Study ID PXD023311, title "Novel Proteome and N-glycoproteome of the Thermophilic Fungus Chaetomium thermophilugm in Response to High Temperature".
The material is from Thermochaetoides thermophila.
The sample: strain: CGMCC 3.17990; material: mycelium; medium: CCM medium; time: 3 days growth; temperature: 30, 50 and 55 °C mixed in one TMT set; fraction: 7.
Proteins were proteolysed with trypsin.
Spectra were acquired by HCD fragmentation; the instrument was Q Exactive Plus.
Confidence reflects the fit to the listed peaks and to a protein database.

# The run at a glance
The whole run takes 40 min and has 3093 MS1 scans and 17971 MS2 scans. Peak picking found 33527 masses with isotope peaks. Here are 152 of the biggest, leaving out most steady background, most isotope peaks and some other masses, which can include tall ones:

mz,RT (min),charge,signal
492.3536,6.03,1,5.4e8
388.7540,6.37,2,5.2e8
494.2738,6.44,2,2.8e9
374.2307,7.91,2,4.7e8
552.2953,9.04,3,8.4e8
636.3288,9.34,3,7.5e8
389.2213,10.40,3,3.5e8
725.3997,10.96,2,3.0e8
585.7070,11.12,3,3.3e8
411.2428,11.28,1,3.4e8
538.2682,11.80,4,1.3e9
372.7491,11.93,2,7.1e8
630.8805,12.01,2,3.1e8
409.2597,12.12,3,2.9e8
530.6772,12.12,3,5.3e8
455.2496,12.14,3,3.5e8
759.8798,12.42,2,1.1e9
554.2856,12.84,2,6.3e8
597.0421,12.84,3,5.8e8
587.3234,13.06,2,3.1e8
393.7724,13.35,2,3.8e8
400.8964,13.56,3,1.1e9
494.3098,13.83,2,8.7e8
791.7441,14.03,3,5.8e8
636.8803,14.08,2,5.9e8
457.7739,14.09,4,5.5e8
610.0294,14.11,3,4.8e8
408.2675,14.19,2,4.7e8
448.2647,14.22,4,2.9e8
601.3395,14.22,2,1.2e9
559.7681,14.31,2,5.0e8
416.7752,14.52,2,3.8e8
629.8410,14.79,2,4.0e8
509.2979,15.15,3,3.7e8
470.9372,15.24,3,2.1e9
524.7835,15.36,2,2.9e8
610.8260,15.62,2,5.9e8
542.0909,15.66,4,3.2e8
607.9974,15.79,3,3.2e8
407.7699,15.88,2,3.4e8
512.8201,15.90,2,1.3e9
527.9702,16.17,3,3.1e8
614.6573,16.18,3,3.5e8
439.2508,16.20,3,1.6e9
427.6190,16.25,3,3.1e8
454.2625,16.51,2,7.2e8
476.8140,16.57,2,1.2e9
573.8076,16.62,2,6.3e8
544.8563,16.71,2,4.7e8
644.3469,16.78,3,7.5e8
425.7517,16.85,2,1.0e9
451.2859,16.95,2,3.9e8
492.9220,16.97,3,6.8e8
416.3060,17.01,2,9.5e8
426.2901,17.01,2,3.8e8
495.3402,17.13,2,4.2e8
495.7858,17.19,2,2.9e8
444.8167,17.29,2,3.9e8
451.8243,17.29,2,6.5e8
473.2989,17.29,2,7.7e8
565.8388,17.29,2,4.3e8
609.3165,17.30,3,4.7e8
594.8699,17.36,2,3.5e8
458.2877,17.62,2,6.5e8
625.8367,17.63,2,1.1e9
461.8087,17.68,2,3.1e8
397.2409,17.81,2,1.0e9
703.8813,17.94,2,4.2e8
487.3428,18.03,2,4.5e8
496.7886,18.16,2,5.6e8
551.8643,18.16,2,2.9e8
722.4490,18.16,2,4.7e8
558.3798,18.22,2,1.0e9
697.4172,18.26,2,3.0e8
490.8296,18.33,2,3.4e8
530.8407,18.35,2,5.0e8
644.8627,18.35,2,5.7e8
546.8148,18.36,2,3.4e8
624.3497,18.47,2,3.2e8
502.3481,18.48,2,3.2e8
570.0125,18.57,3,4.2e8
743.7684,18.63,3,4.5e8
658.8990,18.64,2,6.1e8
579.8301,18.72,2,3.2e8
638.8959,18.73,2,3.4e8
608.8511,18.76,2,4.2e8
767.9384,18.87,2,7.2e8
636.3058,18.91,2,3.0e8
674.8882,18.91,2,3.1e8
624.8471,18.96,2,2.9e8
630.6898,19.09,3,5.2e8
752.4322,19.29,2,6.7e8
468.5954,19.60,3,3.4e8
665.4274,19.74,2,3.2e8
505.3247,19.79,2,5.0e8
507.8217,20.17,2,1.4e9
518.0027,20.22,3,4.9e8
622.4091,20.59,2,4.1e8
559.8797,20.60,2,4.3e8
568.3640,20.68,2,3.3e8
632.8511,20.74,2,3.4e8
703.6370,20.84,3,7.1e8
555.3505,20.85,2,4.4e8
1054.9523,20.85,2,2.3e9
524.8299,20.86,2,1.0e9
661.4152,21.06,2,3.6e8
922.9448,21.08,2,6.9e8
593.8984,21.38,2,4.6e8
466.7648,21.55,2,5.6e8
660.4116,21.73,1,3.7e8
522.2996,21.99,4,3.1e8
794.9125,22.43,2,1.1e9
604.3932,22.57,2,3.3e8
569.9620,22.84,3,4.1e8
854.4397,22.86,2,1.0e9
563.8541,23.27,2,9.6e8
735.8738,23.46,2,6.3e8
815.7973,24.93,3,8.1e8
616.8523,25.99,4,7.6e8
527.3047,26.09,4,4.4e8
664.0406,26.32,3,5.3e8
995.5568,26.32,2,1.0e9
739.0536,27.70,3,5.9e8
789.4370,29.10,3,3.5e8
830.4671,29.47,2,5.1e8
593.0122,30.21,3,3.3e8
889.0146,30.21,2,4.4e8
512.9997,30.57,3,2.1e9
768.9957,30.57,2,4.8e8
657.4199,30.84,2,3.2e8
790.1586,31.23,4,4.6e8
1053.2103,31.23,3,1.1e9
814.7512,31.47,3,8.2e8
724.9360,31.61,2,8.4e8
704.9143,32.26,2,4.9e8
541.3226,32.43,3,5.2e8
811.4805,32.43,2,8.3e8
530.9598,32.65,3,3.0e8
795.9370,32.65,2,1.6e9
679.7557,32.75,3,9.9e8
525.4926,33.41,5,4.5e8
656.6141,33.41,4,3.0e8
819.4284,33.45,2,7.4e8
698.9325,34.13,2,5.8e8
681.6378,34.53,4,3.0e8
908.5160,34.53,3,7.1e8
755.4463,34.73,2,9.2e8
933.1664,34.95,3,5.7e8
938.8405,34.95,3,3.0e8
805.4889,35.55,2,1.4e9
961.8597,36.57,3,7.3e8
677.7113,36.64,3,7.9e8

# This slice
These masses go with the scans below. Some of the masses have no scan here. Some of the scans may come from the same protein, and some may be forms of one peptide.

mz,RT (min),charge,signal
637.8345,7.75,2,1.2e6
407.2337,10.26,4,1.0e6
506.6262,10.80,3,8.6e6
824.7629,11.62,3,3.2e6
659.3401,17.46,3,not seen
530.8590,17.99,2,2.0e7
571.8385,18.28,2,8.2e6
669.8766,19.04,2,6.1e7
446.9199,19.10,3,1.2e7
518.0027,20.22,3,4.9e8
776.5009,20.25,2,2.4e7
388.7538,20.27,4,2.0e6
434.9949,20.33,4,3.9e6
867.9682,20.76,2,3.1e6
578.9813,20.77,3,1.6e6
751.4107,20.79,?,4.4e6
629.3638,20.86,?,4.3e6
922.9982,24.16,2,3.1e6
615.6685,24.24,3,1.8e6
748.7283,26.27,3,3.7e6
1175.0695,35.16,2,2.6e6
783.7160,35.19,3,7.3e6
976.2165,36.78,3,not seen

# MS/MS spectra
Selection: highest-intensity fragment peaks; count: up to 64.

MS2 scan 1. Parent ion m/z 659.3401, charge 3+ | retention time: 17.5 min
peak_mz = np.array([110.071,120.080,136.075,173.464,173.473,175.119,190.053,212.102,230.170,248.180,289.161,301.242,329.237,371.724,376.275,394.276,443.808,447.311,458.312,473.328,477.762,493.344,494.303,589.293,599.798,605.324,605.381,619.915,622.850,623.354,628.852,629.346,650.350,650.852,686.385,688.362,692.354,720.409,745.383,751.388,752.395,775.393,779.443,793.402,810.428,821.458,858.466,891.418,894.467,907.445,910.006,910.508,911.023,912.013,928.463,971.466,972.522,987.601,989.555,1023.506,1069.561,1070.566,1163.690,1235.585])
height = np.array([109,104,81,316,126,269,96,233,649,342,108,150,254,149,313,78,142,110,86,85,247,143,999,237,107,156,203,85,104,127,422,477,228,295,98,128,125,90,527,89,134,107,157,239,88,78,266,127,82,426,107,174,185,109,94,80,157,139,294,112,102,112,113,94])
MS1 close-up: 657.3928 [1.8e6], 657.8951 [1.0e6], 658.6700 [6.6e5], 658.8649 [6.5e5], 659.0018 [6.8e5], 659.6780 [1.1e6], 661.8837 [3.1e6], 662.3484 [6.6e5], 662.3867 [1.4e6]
Fragment annotation: 175.119 (y(1)), 589.293 (y(5)), 688.362 (y(6)), 745.383 (y(7)), 858.466 (y(8)), 1069.561 (y(10)), 605.324 (b(3)), 692.354 (b(4)), 793.402 (b(5)), 907.445 (b(6)), 775.393 (b(5)-H2O), 120.080 (immonium F), 230.170 (tag ion), 1070.566 (y(10) 13C)
Proposed peptide: (+229.16)-FNNSTNPNLGVSPTER (99%)

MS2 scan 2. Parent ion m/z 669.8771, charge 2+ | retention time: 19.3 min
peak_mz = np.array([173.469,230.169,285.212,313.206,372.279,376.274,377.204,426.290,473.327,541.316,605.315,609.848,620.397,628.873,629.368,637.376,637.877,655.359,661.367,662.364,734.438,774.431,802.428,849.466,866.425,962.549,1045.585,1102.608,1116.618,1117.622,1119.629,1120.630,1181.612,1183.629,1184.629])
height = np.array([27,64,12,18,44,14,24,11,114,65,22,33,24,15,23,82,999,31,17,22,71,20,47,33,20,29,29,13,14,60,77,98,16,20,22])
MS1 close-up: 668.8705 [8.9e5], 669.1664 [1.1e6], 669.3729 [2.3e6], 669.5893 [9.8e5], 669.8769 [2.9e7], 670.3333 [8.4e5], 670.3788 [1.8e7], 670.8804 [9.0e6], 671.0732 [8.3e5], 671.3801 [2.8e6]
Fragment annotation: 376.274 (y(1)), 473.327 (y(2)), 620.397 (y(3)), 734.438 (y(4)), 849.466 (y(5)), 962.549 (y(6)), 377.204 (b(1)), 605.315 (b(3)), 866.425 (b(5)), 426.290 (b(2)-CH4SO), 541.316 (b(3)-CH4SO), 655.359 (b(4)-CH4SO), 802.428 (b(5)-CH4SO), 637.877 (p-CH4SO²⁺), 661.367 (p-NH3²⁺), 230.169 (tag ion)
Proposed peptide: (+229.16)-M(+15.99)IDNFPK(+229.16) (99%)

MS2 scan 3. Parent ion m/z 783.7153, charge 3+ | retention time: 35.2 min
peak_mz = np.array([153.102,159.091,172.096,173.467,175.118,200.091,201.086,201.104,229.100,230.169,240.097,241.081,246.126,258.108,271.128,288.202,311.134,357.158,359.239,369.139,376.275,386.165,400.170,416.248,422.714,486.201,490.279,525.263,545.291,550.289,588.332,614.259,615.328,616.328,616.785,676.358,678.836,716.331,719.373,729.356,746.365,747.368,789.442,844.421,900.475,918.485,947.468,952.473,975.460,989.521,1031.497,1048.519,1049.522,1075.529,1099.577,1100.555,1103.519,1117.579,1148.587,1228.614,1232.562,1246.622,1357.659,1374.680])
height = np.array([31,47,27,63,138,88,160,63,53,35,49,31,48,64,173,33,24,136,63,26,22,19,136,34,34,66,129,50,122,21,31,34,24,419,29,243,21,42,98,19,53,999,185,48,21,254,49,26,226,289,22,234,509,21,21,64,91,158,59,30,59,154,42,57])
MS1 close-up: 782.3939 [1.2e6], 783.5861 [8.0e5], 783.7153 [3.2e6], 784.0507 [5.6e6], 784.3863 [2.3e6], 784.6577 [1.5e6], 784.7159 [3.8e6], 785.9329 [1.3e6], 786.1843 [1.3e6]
Fragment annotation: 175.118 (y(1)), 288.202 (y(2)), 359.239 (y(3)), 490.279 (y(4)), 676.358 (y(5)), 789.442 (y(6)), 918.485 (y(7)), 989.521 (y(8)), 1117.579 (y(9)), 1246.622 (y(10)), 1374.680 (y(11)), 416.248 (b(1)), 545.291 (b(2)), 616.328 (b(3)), 747.368 (b(4)), 844.421 (b(5)), 975.460 (b(6)), 1103.519 (b(7)), 1232.562 (b(8)), 900.475 (y(7)-H2O), 1099.577 (y(9)-H2O), 1100.555 (y(9)-NH3), 550.289 (y(9)-H2O²⁺), 1228.614 (y(10)-H2O), 1357.659 (y(11)-NH3), 678.836 (y(11)-H2O²⁺), 729.356 (b(4)-H2O), 588.332 (a(3)), 719.373 (a(4)), 947.468 (a(6)), 1075.529 (a(7)), 201.086 (int. EA), 201.104 (int. MP-CO), 229.100 (int. MP), 240.097 (int. QE-H2O), 258.108 (int. QE), 357.158 (int. PMQ), 386.165 (int. QEQ), 486.201 (int. PMQE), 614.259 (int. PMQEQ), 159.091 (immonium W), 230.169 (tag ion)
Proposed peptide: (+229.16)-WEAMPMQEQAELWMALR (99%)

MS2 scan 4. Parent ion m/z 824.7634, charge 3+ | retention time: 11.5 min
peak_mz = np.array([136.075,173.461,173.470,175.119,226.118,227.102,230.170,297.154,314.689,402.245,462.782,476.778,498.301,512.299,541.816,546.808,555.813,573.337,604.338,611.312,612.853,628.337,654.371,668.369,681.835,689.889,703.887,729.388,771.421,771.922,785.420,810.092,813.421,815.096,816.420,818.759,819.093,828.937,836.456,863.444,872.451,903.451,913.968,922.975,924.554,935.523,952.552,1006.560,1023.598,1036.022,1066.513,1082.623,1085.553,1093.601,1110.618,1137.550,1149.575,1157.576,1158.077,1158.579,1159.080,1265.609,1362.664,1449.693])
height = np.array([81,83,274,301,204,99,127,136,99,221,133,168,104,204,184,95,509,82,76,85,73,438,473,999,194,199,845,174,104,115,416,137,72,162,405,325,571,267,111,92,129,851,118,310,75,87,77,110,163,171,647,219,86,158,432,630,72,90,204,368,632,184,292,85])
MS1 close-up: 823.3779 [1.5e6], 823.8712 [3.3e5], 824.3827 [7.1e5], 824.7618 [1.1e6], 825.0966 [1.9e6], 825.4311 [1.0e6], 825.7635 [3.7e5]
Fragment annotation: 175.119 (y(1)), 402.245 (y(3)), 628.337 (y(5)), 729.388 (y(6)), 816.420 (y(7)), 903.451 (y(8)), 1066.513 (y(9)), 1137.550 (y(10)), 1265.609 (y(11)), 1362.664 (y(12)), 681.835 (y(12)²⁺), 1449.693 (y(13)), 314.689 (b(3)²⁺), 952.552 (b(7)), 476.778 (b(7)²⁺), 512.299 (b(8)²⁺), 1110.618 (b(9)), 555.813 (b(9)²⁺), 604.338 (b(10)²⁺), 668.369 (b(11)²⁺), 703.887 (b(12)²⁺), 785.420 (b(13)²⁺), 828.937 (b(14)²⁺), 872.451 (b(15)²⁺), 922.975 (b(16)²⁺), 1036.022 (b(18)²⁺), 1085.553 (b(19)²⁺), 1149.575 (b(20)²⁺), 611.312 (y(5)-NH3), 836.456 (b(6)-NH3), 935.523 (b(7)-NH3), 1006.560 (b(8)-NH3), 1093.601 (b(9)-NH3), 546.808 (b(9)-H2O²⁺), 863.444 (b(15)-H2O²⁺), 913.968 (b(16)-H2O²⁺), 924.554 (a(7)), 1082.623 (a(9)), 818.759 (p-H2O³⁺), 819.093 (p-NH3³⁺), 226.118 (int. PQ), 227.102 (int. PE), 297.154 (int. PQA), 136.075 (immonium Y), 230.170 (tag ion)
Proposed peptide: (+229.16)-NQRPGAVASPQAYSSTPEVQR (99%)

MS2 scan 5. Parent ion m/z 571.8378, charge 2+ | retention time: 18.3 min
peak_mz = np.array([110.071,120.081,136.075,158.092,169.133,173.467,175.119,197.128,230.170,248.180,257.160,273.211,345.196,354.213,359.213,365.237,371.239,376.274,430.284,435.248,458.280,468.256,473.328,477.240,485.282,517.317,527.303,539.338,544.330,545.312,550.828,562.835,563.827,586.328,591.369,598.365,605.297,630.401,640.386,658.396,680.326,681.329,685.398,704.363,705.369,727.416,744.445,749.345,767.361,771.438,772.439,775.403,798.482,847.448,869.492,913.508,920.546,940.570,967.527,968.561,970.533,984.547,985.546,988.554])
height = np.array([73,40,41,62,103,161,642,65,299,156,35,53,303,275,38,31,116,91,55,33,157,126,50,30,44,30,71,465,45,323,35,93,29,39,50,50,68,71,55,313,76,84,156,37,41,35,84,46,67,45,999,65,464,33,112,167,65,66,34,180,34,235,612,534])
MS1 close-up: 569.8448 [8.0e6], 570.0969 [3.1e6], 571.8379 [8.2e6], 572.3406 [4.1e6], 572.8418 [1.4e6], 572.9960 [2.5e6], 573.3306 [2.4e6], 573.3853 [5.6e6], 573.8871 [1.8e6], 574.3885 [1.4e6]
Fragment annotation: 175.119 (y(1)), 371.239 (y(3)), 485.282 (y(4)), 598.365 (y(5)), 685.398 (y(6)), 798.482 (y(7)), 345.196 (b(1)), 458.280 (b(2)), 545.312 (b(3)), 658.396 (b(4)), 772.439 (b(5)), 869.492 (b(6)), 968.561 (b(7)), 158.092 (y(1)-NH3), 257.160 (y(2)-NH3), 354.213 (y(3)-NH3), 468.256 (y(4)-NH3), 527.303 (b(3)-H2O), 640.386 (b(4)-H2O), 430.284 (a(2)), 517.317 (a(3)), 630.401 (a(4)), 744.445 (a(5)), 940.570 (a(7)), 562.835 (p-H2O²⁺), 169.133 (int. PV-CO), 197.128 (int. PV), 230.170 (tag ion)
Proposed peptide: (+229.16)-DLSINPVR (99%)

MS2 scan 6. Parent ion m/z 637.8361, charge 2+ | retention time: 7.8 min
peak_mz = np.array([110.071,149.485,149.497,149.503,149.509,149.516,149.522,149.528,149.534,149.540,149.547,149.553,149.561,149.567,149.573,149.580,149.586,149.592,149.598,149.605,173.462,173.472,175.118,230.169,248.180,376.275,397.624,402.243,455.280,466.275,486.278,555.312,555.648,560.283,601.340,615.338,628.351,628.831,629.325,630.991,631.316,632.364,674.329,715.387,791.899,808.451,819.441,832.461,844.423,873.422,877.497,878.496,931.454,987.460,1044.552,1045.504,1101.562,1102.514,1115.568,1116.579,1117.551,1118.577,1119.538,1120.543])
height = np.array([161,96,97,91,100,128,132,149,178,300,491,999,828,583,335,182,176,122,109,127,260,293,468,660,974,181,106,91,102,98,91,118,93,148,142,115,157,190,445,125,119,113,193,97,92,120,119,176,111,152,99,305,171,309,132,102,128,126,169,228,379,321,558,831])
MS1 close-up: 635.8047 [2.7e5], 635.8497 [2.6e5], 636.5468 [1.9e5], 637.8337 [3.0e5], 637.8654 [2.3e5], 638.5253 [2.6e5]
Fragment annotation: 175.118 (y(1)), 402.243 (y(3)), 601.340 (y(5)), 715.387 (y(6)), 844.423 (y(7)), 931.454 (y(8)), 560.283 (b(3)), 674.329 (b(4)), 873.422 (b(6)), 987.460 (b(7)), 628.831 (p-H2O²⁺), 629.325 (p-NH3²⁺), 230.169 (tag ion)
Proposed peptide: (+229.16)-NSENAQNLR (99%)

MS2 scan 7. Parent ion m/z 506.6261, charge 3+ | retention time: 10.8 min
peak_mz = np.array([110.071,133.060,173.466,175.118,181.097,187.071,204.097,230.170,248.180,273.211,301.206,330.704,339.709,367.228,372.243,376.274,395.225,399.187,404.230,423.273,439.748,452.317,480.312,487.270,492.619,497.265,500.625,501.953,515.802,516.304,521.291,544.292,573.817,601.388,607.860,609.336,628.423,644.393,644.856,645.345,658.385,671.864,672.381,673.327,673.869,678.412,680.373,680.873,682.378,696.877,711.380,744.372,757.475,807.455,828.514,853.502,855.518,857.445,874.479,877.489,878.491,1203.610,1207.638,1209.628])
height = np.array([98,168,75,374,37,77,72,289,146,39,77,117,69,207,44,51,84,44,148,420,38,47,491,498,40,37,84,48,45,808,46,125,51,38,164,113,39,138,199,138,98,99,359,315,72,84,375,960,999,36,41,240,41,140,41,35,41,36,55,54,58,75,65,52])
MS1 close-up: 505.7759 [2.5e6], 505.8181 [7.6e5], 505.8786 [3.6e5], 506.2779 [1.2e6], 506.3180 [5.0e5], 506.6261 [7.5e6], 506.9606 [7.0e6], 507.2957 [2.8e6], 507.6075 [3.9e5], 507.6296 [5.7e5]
Fragment annotation: 175.118 (y(1)), 516.304 (y(6)²⁺), 573.817 (y(7)²⁺), 609.336 (y(8)²⁺), 301.206 (b(1)), 372.243 (b(2)), 487.270 (b(3)), 607.860 (b(7)²⁺), 672.381 (b(8)²⁺), 644.393 (y(3)-NH3), 711.380 (b(5)-NH3), 273.211 (a(1)), 500.625 (p-H2O³⁺), 230.170 (tag ion)
Proposed peptide: (+229.16)-AADQIEK(+229.16)ER (95%); or (+229.16)-AADQEIK(+229.16)ER (5%)
The order of two neighbouring residues is in doubt.

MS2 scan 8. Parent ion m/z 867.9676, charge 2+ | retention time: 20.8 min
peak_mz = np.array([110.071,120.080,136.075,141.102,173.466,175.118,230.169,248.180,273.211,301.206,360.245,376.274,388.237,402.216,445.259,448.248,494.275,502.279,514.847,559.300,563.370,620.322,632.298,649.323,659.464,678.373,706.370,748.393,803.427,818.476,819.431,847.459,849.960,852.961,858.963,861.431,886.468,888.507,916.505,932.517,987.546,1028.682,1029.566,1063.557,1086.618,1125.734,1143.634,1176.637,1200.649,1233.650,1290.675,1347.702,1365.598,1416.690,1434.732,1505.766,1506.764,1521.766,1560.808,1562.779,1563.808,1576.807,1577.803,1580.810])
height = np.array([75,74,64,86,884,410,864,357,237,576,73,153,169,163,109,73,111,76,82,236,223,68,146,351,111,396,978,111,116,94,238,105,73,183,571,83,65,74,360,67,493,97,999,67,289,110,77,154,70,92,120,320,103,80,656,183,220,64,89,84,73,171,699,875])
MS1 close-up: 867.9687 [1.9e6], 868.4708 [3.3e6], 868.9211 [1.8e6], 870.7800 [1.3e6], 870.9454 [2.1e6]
Fragment annotation: 175.118 (y(1)), 448.248 (y(4)), 649.323 (y(7)), 748.393 (y(8)), 819.431 (y(9)), 932.517 (y(10)), 1029.566 (y(11)), 1176.637 (y(12)), 1233.650 (y(13)), 1290.675 (y(14)), 1347.702 (y(15)), 1434.732 (y(16)), 301.206 (b(1)), 388.237 (b(2)), 445.259 (b(3)), 502.279 (b(4)), 559.300 (b(5)), 706.370 (b(6)), 803.427 (b(7)), 916.505 (b(8)), 987.546 (b(9)), 1086.618 (b(10)), 1143.634 (b(11)), 1200.649 (b(12)), 1560.808 (b(16)), 632.298 (y(7)-NH3), 273.211 (a(1)), 360.245 (a(2)), 678.373 (a(6)), 888.507 (a(8)), 858.963 (p-H2O²⁺), 120.080 (immonium F), 230.169 (tag ion)
Proposed peptide: (+229.16)-ASGGGFPIAVGGSSSVR (99%)

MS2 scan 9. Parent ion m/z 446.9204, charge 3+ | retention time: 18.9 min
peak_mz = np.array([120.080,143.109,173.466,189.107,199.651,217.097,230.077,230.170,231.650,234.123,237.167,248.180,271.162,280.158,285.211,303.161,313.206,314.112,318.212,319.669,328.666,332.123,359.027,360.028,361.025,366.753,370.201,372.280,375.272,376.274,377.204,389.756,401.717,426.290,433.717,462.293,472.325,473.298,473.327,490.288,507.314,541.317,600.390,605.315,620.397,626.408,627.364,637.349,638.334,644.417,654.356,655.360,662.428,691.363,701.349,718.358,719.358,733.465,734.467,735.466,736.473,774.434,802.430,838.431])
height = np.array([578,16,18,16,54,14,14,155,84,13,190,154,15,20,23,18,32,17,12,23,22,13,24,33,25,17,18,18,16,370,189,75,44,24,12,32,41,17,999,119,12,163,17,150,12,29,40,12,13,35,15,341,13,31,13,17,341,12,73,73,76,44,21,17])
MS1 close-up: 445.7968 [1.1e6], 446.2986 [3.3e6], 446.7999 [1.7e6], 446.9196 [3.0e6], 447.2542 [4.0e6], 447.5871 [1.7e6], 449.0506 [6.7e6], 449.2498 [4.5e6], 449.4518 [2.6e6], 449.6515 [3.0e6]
Same neutral mass as scan 2, at another charge and at about the same time. Shared peaks include that scan's b(1), b(3), y(1), y(2) and y(3).
Fragment annotation: 376.274 (y(1)), 473.327 (y(2)), 237.167 (y(2)²⁺), 620.397 (y(3)), 377.204 (b(1)), 490.288 (b(2)), 605.315 (b(3)), 719.358 (b(4)), 426.290 (b(2)-CH4SO), 541.317 (b(3)-CH4SO), 655.360 (b(4)-CH4SO), 701.349 (b(4)-H2O), 802.430 (b(5)-CH4SO), 462.293 (a(2)), 691.363 (a(4)), 230.077 (int. DN), 120.080 (immonium F), 230.170 (tag ion)
Proposed peptide: (+229.16)-M(+15.99)IDNFPK(+229.16) (99%)

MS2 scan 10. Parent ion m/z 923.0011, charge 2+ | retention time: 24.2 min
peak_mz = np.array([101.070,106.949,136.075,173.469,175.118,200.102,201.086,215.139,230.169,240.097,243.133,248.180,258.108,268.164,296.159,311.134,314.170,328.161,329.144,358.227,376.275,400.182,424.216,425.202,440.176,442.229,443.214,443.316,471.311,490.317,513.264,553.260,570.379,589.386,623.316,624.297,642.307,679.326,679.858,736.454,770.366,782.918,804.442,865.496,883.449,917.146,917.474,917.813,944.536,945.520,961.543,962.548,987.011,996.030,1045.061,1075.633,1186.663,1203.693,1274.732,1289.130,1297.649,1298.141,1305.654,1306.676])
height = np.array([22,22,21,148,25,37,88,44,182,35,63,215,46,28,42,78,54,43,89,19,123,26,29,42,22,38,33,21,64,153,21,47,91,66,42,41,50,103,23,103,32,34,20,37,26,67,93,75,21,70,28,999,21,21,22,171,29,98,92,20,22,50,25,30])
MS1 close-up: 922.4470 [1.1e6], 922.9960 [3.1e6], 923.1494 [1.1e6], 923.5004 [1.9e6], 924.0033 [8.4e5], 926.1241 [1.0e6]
Fragment annotation: 376.275 (y(1)), 490.317 (y(2)), 589.386 (y(3)), 736.454 (y(4)), 865.496 (y(5)), 962.548 (y(6)), 1075.633 (y(7)), 1203.693 (y(8)), 1274.732 (y(9)), 243.133 (b(2)), 314.170 (b(3)), 443.214 (b(4)), 642.307 (b(6)), 770.366 (b(7)), 883.449 (b(8)), 944.536 (y(6)-H2O), 945.520 (y(6)-NH3), 1186.663 (y(8)-NH3), 296.159 (b(3)-H2O), 425.202 (b(4)-H2O), 553.260 (b(5)-H2O), 624.297 (b(6)-H2O), 215.139 (a(2)), 200.102 (int. QA), 201.086 (int. AE), 240.097 (int. EQ-H2O), 258.108 (int. EQ), 311.134 (int. AEQ-H2O), 328.161 (int. QAQ), 329.144 (int. AEQ), 400.182 (int. AEQA), 442.229 (int. LAEQ), 101.070 (immonium Q), 230.169 (tag ion)
Proposed peptide: ELAEQAQLPEFVNK(+229.16) (99%)

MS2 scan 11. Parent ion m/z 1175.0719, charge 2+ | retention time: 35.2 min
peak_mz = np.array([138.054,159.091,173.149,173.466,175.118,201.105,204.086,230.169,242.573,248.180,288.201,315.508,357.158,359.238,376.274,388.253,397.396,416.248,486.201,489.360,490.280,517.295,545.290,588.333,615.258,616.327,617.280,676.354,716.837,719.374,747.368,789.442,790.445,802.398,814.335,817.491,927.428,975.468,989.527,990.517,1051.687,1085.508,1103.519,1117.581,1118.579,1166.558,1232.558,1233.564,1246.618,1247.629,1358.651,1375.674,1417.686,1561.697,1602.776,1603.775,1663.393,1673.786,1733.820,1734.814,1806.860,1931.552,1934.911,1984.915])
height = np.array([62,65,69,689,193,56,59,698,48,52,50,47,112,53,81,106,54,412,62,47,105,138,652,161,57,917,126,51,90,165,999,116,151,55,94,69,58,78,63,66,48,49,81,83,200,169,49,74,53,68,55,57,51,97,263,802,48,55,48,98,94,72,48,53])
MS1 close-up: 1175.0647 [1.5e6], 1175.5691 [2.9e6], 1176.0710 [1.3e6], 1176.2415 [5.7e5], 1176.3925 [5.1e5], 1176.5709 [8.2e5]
The same neutral mass as scan 3, in a different charge state and at about the same time. Recurring here: that scan's y(2), y(3), y(4), y(5), y(6), y(8), y(9) and y(10).
Fragment annotation: 175.118 (y(1)), 288.201 (y(2)), 359.238 (y(3)), 490.280 (y(4)), 676.354 (y(5)), 789.442 (y(6)), 989.527 (y(8)), 1117.581 (y(9)), 1246.618 (y(10)), 1602.776 (y(13)), 1733.820 (y(14)), 416.248 (b(1)), 545.290 (b(2)), 616.327 (b(3)), 747.368 (b(4)), 975.468 (b(6)), 1103.519 (b(7)), 1232.558 (b(8)), 1673.786 (b(12)), 1085.508 (b(7)-H2O), 388.253 (a(1)), 517.295 (a(2)), 588.333 (a(3)), 719.374 (a(4)), 1166.558 (p-NH3²⁺), 357.158 (int. PMQ), 486.201 (int. PMQE), 159.091 (immonium W), 230.169 (tag ion), 1233.564 (b(8) 13C), 1247.629 (y(10) 13C), 1734.814 (y(14) 13C)
Proposed peptide: (+229.16)-WEAMPMQEQAELWMALR (99%)

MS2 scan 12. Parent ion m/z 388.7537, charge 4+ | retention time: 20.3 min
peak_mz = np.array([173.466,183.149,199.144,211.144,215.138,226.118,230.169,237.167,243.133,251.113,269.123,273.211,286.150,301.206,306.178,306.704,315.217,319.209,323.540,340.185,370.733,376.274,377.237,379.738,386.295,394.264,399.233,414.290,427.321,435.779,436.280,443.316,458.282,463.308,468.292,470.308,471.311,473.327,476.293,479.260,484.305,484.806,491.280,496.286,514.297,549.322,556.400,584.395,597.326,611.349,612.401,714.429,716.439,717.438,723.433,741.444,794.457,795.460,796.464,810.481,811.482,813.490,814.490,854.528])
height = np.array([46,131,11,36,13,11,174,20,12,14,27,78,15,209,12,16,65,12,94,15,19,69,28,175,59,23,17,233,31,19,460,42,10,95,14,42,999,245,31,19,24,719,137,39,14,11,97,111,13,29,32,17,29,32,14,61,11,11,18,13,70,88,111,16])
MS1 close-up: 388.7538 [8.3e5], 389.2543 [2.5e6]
Fragment annotation: 376.274 (y(1)), 473.327 (y(2)), 237.167 (y(2)²⁺), 315.217 (y(3)²⁺), 379.738 (y(4)²⁺), 436.280 (y(5)²⁺), 484.806 (y(6)²⁺), 323.540 (y(6)³⁺), 301.206 (b(1)), 414.290 (b(2)), 471.311 (b(3)), 584.395 (b(4)), 612.401 (y(3)-NH3), 306.704 (y(3)-NH3²⁺), 741.444 (y(4)-NH3), 370.733 (y(4)-H2O²⁺), 854.528 (y(5)-NH3), 476.293 (y(6)-NH3²⁺), 273.211 (a(1)), 386.295 (a(2)), 443.316 (a(3)), 556.400 (a(4)), 183.149 (int. LP-CO), 211.144 (int. LP), 215.138 (int. IE-CO), 243.133 (int. IE), 286.150 (int. ER), 340.185 (int. PIE), 399.233 (int. IER), 496.286 (int. PIER), 230.169 (tag ion)
Proposed peptide: (+229.16)-ALGLPIERPK(+229.16) (99%)

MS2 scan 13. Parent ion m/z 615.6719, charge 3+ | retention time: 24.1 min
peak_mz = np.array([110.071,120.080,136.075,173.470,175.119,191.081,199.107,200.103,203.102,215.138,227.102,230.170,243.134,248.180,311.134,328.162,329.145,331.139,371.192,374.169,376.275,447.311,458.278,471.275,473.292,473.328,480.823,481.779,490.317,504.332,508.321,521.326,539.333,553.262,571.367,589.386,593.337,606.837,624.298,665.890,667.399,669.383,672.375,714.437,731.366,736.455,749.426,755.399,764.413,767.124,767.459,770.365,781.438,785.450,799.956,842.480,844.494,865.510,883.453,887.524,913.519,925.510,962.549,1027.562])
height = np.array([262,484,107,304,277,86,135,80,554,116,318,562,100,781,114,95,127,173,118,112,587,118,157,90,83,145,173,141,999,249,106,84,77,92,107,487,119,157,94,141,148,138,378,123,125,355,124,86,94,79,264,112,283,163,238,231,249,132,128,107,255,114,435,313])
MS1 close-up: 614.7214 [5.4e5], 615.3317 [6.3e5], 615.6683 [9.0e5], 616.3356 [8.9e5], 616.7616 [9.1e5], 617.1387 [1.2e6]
Same neutral mass as scan 10, in a different charge state and at about the same time. The peaks in common include that scan's b(2), b(7), b(8), y(1), y(2), y(3), y(4) and y(6).
Fragment annotation: 376.275 (y(1)), 490.317 (y(2)), 589.386 (y(3)), 736.455 (y(4)), 962.549 (y(6)), 481.779 (y(6)²⁺), 243.134 (b(2)), 770.365 (b(7)), 883.453 (b(8)), 473.292 (y(2)-NH3), 553.262 (b(5)-H2O), 624.298 (b(6)-H2O), 215.138 (a(2)), 311.134 (int. AEQ-H2O), 328.162 (int. QAQ), 329.145 (int. AEQ), 374.169 (int. PEF), 120.080 (immonium F), 230.170 (tag ion)
Proposed peptide: ELAEQAQLPEFVNK(+229.16) (90%)

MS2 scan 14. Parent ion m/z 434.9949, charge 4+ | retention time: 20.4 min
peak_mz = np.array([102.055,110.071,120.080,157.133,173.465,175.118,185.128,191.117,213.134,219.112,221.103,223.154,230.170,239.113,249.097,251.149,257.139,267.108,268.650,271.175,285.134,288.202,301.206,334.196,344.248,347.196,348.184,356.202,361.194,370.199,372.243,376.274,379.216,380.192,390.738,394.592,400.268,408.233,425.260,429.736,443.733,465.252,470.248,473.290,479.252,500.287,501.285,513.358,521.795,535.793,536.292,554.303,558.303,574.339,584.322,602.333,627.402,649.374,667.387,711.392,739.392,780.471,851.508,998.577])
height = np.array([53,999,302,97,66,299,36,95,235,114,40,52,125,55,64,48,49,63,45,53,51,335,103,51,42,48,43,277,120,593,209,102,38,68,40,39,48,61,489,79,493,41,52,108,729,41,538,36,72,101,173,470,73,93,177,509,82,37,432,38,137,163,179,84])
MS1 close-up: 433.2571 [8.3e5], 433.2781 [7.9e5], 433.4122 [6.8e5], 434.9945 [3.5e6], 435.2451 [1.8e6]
Fragment annotation: 175.118 (y(1)), 288.202 (y(2)), 425.260 (y(3)), 213.134 (y(3)²⁺), 554.303 (y(4)), 667.387 (y(5)), 334.196 (y(5)²⁺), 780.471 (y(6)), 390.738 (y(6)²⁺), 851.508 (y(7)), 998.577 (y(8)), 379.216 (y(9)³⁺), 301.206 (b(1)), 372.243 (b(2)), 501.285 (b(3)), 602.333 (b(4)), 739.392 (b(5)), 370.199 (b(5)²⁺), 443.733 (b(6)²⁺), 479.252 (b(7)²⁺), 535.793 (b(8)²⁺), 271.175 (y(2)-NH3), 408.233 (y(3)-NH3), 536.292 (y(4)-H2O), 268.650 (y(4)-H2O²⁺), 649.374 (y(5)-H2O), 584.322 (b(4)-H2O), 361.194 (b(5)-H2O²⁺), 470.248 (b(7)-H2O²⁺), 344.248 (a(2)), 473.290 (a(3)), 574.339 (a(4)), 711.392 (a(5)), 157.133 (int. AI-CO), 185.128 (int. AI), 191.117 (int. FA-CO), 219.112 (int. FA), 221.103 (int. TH-H2O), 223.154 (int. HI-CO), 239.113 (int. TH), 249.097 (int. EH-H2O), 251.149 (int. HI), 257.139 (int. HF-CO), 267.108 (int. EH), 285.134 (int. HF), 380.192 (int. LEH), 102.055 (immonium E), 110.071 (immonium H), 120.080 (immonium F), 230.170 (tag ion)
Proposed peptide: (+229.16)-AAETHFAILEHIR (99%)

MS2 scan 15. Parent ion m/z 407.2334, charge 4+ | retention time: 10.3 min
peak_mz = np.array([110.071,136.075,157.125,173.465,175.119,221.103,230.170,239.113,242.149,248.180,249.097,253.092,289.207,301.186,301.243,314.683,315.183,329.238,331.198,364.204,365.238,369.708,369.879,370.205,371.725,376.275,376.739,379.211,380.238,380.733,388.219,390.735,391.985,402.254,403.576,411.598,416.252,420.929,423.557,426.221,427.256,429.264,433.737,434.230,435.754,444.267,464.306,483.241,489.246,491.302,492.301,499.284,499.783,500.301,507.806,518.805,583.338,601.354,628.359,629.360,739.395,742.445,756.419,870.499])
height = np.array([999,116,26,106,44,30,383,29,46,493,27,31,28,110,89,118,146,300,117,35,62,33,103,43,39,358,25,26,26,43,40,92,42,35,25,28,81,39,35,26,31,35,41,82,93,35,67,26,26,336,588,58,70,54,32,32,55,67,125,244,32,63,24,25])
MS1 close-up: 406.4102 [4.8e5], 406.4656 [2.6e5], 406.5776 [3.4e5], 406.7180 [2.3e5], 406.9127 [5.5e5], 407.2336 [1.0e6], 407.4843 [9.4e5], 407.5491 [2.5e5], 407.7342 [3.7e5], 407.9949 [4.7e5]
Fragment annotation: 376.275 (y(1)), 491.302 (y(2)), 628.359 (y(3)), 314.683 (y(3)²⁺), 756.419 (y(4)), 499.284 (y(6)²⁺), 329.238 (b(1)), 492.301 (b(2)), 629.360 (b(3)), 315.183 (b(3)²⁺), 742.445 (b(4)), 371.725 (b(4)²⁺), 870.499 (b(5)), 435.754 (b(5)²⁺), 499.783 (b(6)²⁺), 379.211 (b(7)³⁺), 739.395 (y(4)-NH3), 369.708 (y(4)-H2O²⁺), 433.737 (y(5)-H2O²⁺), 434.230 (y(5)-NH3²⁺), 301.243 (a(1)), 464.306 (a(2)), 242.149 (int. LQ), 253.092 (int. HD), 370.205 (int. LQQ), 110.071 (immonium H), 136.075 (immonium Y), 230.170 (tag ion)
Proposed peptide: (+229.16)-VYHLQQHDK(+229.16) (99%)

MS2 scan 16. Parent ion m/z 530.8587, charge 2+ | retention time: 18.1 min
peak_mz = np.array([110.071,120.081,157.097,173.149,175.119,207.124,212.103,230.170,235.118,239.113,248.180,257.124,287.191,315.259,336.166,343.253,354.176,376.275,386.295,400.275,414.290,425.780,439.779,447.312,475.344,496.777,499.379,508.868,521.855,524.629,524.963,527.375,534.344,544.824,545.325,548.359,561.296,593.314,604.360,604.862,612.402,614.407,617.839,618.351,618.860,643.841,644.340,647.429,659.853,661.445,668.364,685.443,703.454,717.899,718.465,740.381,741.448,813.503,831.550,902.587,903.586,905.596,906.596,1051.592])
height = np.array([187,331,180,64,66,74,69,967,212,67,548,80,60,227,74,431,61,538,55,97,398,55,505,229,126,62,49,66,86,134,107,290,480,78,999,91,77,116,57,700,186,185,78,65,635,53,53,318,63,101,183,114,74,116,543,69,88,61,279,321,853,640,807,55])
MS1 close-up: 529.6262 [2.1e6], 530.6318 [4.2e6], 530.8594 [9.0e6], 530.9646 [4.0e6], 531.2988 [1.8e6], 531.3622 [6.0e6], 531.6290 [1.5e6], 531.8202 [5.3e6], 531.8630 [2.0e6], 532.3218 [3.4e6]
Fragment annotation: 175.119 (y(1)), 548.359 (y(4)), 661.445 (y(5)), 287.191 (b(1)), 400.275 (b(2)), 521.855 (p-H2O²⁺), 120.081 (immonium F), 230.170 (tag ion)
Proposed peptide: (+229.16)-GLLLFLR (90%)

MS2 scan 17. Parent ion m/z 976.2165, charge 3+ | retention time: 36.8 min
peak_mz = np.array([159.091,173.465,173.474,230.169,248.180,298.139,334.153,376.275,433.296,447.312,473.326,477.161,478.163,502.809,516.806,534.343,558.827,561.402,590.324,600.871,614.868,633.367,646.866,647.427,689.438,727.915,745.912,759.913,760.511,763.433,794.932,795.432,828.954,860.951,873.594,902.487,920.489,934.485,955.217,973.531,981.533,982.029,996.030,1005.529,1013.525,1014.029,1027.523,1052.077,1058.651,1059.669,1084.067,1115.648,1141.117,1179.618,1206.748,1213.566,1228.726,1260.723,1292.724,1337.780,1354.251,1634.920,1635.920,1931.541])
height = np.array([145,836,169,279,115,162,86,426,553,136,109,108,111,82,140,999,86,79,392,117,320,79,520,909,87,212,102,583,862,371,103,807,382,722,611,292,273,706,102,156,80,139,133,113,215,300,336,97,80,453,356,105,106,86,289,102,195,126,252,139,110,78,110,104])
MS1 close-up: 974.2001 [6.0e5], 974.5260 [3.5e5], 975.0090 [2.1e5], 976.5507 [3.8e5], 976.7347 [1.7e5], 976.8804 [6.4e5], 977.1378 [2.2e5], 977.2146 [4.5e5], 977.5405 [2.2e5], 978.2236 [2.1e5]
Fragment annotation: 376.275 (y(1)), 433.296 (y(2)), 534.343 (y(3)), 647.427 (y(4)), 760.511 (y(5)), 873.594 (y(6)), 1059.669 (y(7)), 1206.748 (y(8)), 1337.780 (y(9)), 1634.920 (y(12)), 516.806 (b(6)²⁺), 590.324 (b(7)²⁺), 1292.724 (b(8)), 646.866 (b(8)²⁺), 759.913 (b(10)²⁺), 795.432 (b(11)²⁺), 860.951 (b(12)²⁺), 934.485 (b(13)²⁺), 1027.523 (b(14)²⁺), 1084.067 (b(15)²⁺), 1115.648 (b(7)-CH4SO), 1228.726 (b(8)-CH4SO), 298.139 (int. PEA), 334.153 (int. FW), 159.091 (immonium W), 230.169 (tag ion), 1635.920 (y(12) 13C)
Proposed peptide: (+229.16)-GK(+229.16)TGTEM(+15.99)LPEAMFWLLLTGK(+229.16) (99%)

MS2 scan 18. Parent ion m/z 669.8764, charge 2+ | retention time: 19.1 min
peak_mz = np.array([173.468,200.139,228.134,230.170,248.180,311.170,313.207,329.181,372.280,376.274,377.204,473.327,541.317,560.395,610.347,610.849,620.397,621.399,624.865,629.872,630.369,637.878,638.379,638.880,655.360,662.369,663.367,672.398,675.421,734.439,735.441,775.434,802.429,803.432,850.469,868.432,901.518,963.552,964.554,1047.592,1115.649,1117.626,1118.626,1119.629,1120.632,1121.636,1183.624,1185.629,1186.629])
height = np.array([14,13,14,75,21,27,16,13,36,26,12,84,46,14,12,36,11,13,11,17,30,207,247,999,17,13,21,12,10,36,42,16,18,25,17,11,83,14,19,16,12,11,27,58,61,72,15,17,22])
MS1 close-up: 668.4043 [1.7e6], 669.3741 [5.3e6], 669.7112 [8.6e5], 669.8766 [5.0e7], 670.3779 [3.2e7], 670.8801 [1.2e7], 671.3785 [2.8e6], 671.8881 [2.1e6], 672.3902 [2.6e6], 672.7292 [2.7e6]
The same neutral mass as scan 9, at another charge and at about the same time. Shared peaks include that scan's b(1), y(1), y(2) and y(3).
Fragment annotation: 376.274 (y(1)), 473.327 (y(2)), 620.397 (y(3)), 734.439 (y(4)), 377.204 (b(1)), 541.317 (b(3)-CH4SO), 655.360 (b(4)-CH4SO), 802.429 (b(5)-CH4SO), 637.878 (p-CH4SO²⁺), 230.170 (tag ion), 638.379 (p-CH4SO²⁺ 13C)
Proposed peptide: (+229.16)-M(+15.99)IDNFPK(+229.16) (90%)

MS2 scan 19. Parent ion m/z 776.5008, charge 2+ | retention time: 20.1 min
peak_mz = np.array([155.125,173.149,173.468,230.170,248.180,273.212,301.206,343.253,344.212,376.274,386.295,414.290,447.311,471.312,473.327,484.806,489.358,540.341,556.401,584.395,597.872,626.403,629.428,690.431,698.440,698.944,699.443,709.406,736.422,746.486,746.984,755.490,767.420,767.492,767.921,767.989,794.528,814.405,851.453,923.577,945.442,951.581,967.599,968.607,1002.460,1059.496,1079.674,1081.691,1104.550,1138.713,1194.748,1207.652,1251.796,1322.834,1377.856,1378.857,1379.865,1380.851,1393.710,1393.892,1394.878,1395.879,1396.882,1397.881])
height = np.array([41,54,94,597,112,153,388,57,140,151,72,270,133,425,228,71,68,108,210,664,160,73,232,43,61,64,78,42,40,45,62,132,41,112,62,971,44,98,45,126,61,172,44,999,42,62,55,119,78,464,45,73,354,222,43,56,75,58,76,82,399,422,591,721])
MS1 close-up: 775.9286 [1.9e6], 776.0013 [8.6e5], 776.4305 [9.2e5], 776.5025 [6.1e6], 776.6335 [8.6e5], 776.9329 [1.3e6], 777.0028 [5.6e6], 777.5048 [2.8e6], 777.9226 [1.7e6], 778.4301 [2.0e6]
Same neutral mass as scan 12, at another charge and at about the same time. The peaks in common include that scan's b(1), b(2), b(3), b(4), y(1), y(2) and y(6)²⁺.
Fragment annotation: 376.274 (y(1)), 473.327 (y(2)), 629.428 (y(3)), 968.607 (y(6)), 484.806 (y(6)²⁺), 1081.691 (y(7)), 1138.713 (y(8)), 1251.796 (y(9)), 626.403 (y(9)²⁺), 301.206 (b(1)), 414.290 (b(2)), 471.312 (b(3)), 584.395 (b(4)), 794.528 (b(6)), 923.577 (b(7)), 1079.674 (b(8)), 540.341 (b(8)²⁺), 951.581 (y(6)-NH3), 273.212 (a(1)), 386.295 (a(2)), 556.401 (a(4)), 767.492 (p-H2O²⁺), 767.989 (p-NH3²⁺), 230.170 (tag ion)
Proposed peptide: (+229.16)-ALGLPIERPK(+229.16) (99%)

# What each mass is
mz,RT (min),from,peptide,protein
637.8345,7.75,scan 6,(+229.16)-NSENAQNLR,Ribosome biogenesis protein NSA2 homolog (G0S081)
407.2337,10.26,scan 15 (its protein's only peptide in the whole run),(+229.16)-VYHLQQHDK(+229.16),Vacuolar import and degradation protein 21 (G0SFN4) (rests on one peptide)
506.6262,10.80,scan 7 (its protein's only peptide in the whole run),(+229.16)-AADQIEK(+229.16)ER,BRCT domain-containing protein (G0S8X0) (rests on one peptide)
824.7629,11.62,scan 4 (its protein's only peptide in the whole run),(+229.16)-NQRPGAVASPQAYSSTPEVQR,Uncharacterized protein (G0RYX0) (rests on one peptide)
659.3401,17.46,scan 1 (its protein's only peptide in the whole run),(+229.16)-FNNSTNPNLGVSPTER,Acetyltransferase-like protein (G0S9A3) (rests on one peptide)
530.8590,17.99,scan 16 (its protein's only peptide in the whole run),(+229.16)-GLLLFLR,Helicase-like protein (G0SFC8) (rests on one peptide)
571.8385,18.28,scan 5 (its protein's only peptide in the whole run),(+229.16)-DLSINPVR,Mediator of RNA polymerase II transcription subunit 1 (G0SEC7) (rests on one peptide)
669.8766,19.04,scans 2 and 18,(+229.16)-M(+15.99)IDNFPK(+229.16),Citrate synthase (G0S0Q0)
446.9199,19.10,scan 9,(+229.16)-M(+15.99)IDNFPK(+229.16),Citrate synthase (G0S0Q0)
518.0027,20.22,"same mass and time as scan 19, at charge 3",(+229.16)-ALGLPIERPK(+229.16),Citrate synthase (G0S0Q0)
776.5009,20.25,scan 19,(+229.16)-ALGLPIERPK(+229.16),Citrate synthase (G0S0Q0)
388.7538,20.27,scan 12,(+229.16)-ALGLPIERPK(+229.16),Citrate synthase (G0S0Q0)
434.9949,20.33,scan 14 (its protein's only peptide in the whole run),(+229.16)-AAETHFAILEHIR,Uncharacterized protein (G0S8R5) (rests on one peptide)
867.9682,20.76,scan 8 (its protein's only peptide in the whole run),(+229.16)-ASGGGFPIAVGGSSSVR,Uncharacterized protein (G0SEH9) (rests on one peptide)
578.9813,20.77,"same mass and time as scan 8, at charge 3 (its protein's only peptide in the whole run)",(+229.16)-ASGGGFPIAVGGSSSVR,Uncharacterized protein (G0SEH9) (rests on one peptide)
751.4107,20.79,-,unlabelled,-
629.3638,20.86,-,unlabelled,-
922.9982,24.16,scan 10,ELAEQAQLPEFVNK(+229.16),Citrate synthase (G0S0Q0)
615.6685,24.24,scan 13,ELAEQAQLPEFVNK(+229.16),Citrate synthase (G0S0Q0)
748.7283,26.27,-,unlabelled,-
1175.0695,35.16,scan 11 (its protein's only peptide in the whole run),(+229.16)-WEAMPMQEQAELWMALR,Cytochrome c oxidase polypeptide V (G0RZ05) (rests on one peptide)
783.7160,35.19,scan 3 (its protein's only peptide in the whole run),(+229.16)-WEAMPMQEQAELWMALR,Cytochrome c oxidase polypeptide V (G0RZ05) (rests on one peptide)
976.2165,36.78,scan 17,(+229.16)-GK(+229.16)TGTEM(+15.99)LPEAMFWLLLTGK(+229.16),Citrate synthase (G0S0Q0)

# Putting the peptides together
- Scans 2, 9, 10, 12, 13, 17, 18 and 19: 4 peptides of Citrate synthase (CTHT_0010810, G0S0Q0, Chaetomium thermophilum). These scans cover residues 111-130, 143-163 and 450-459 of its 473 residues.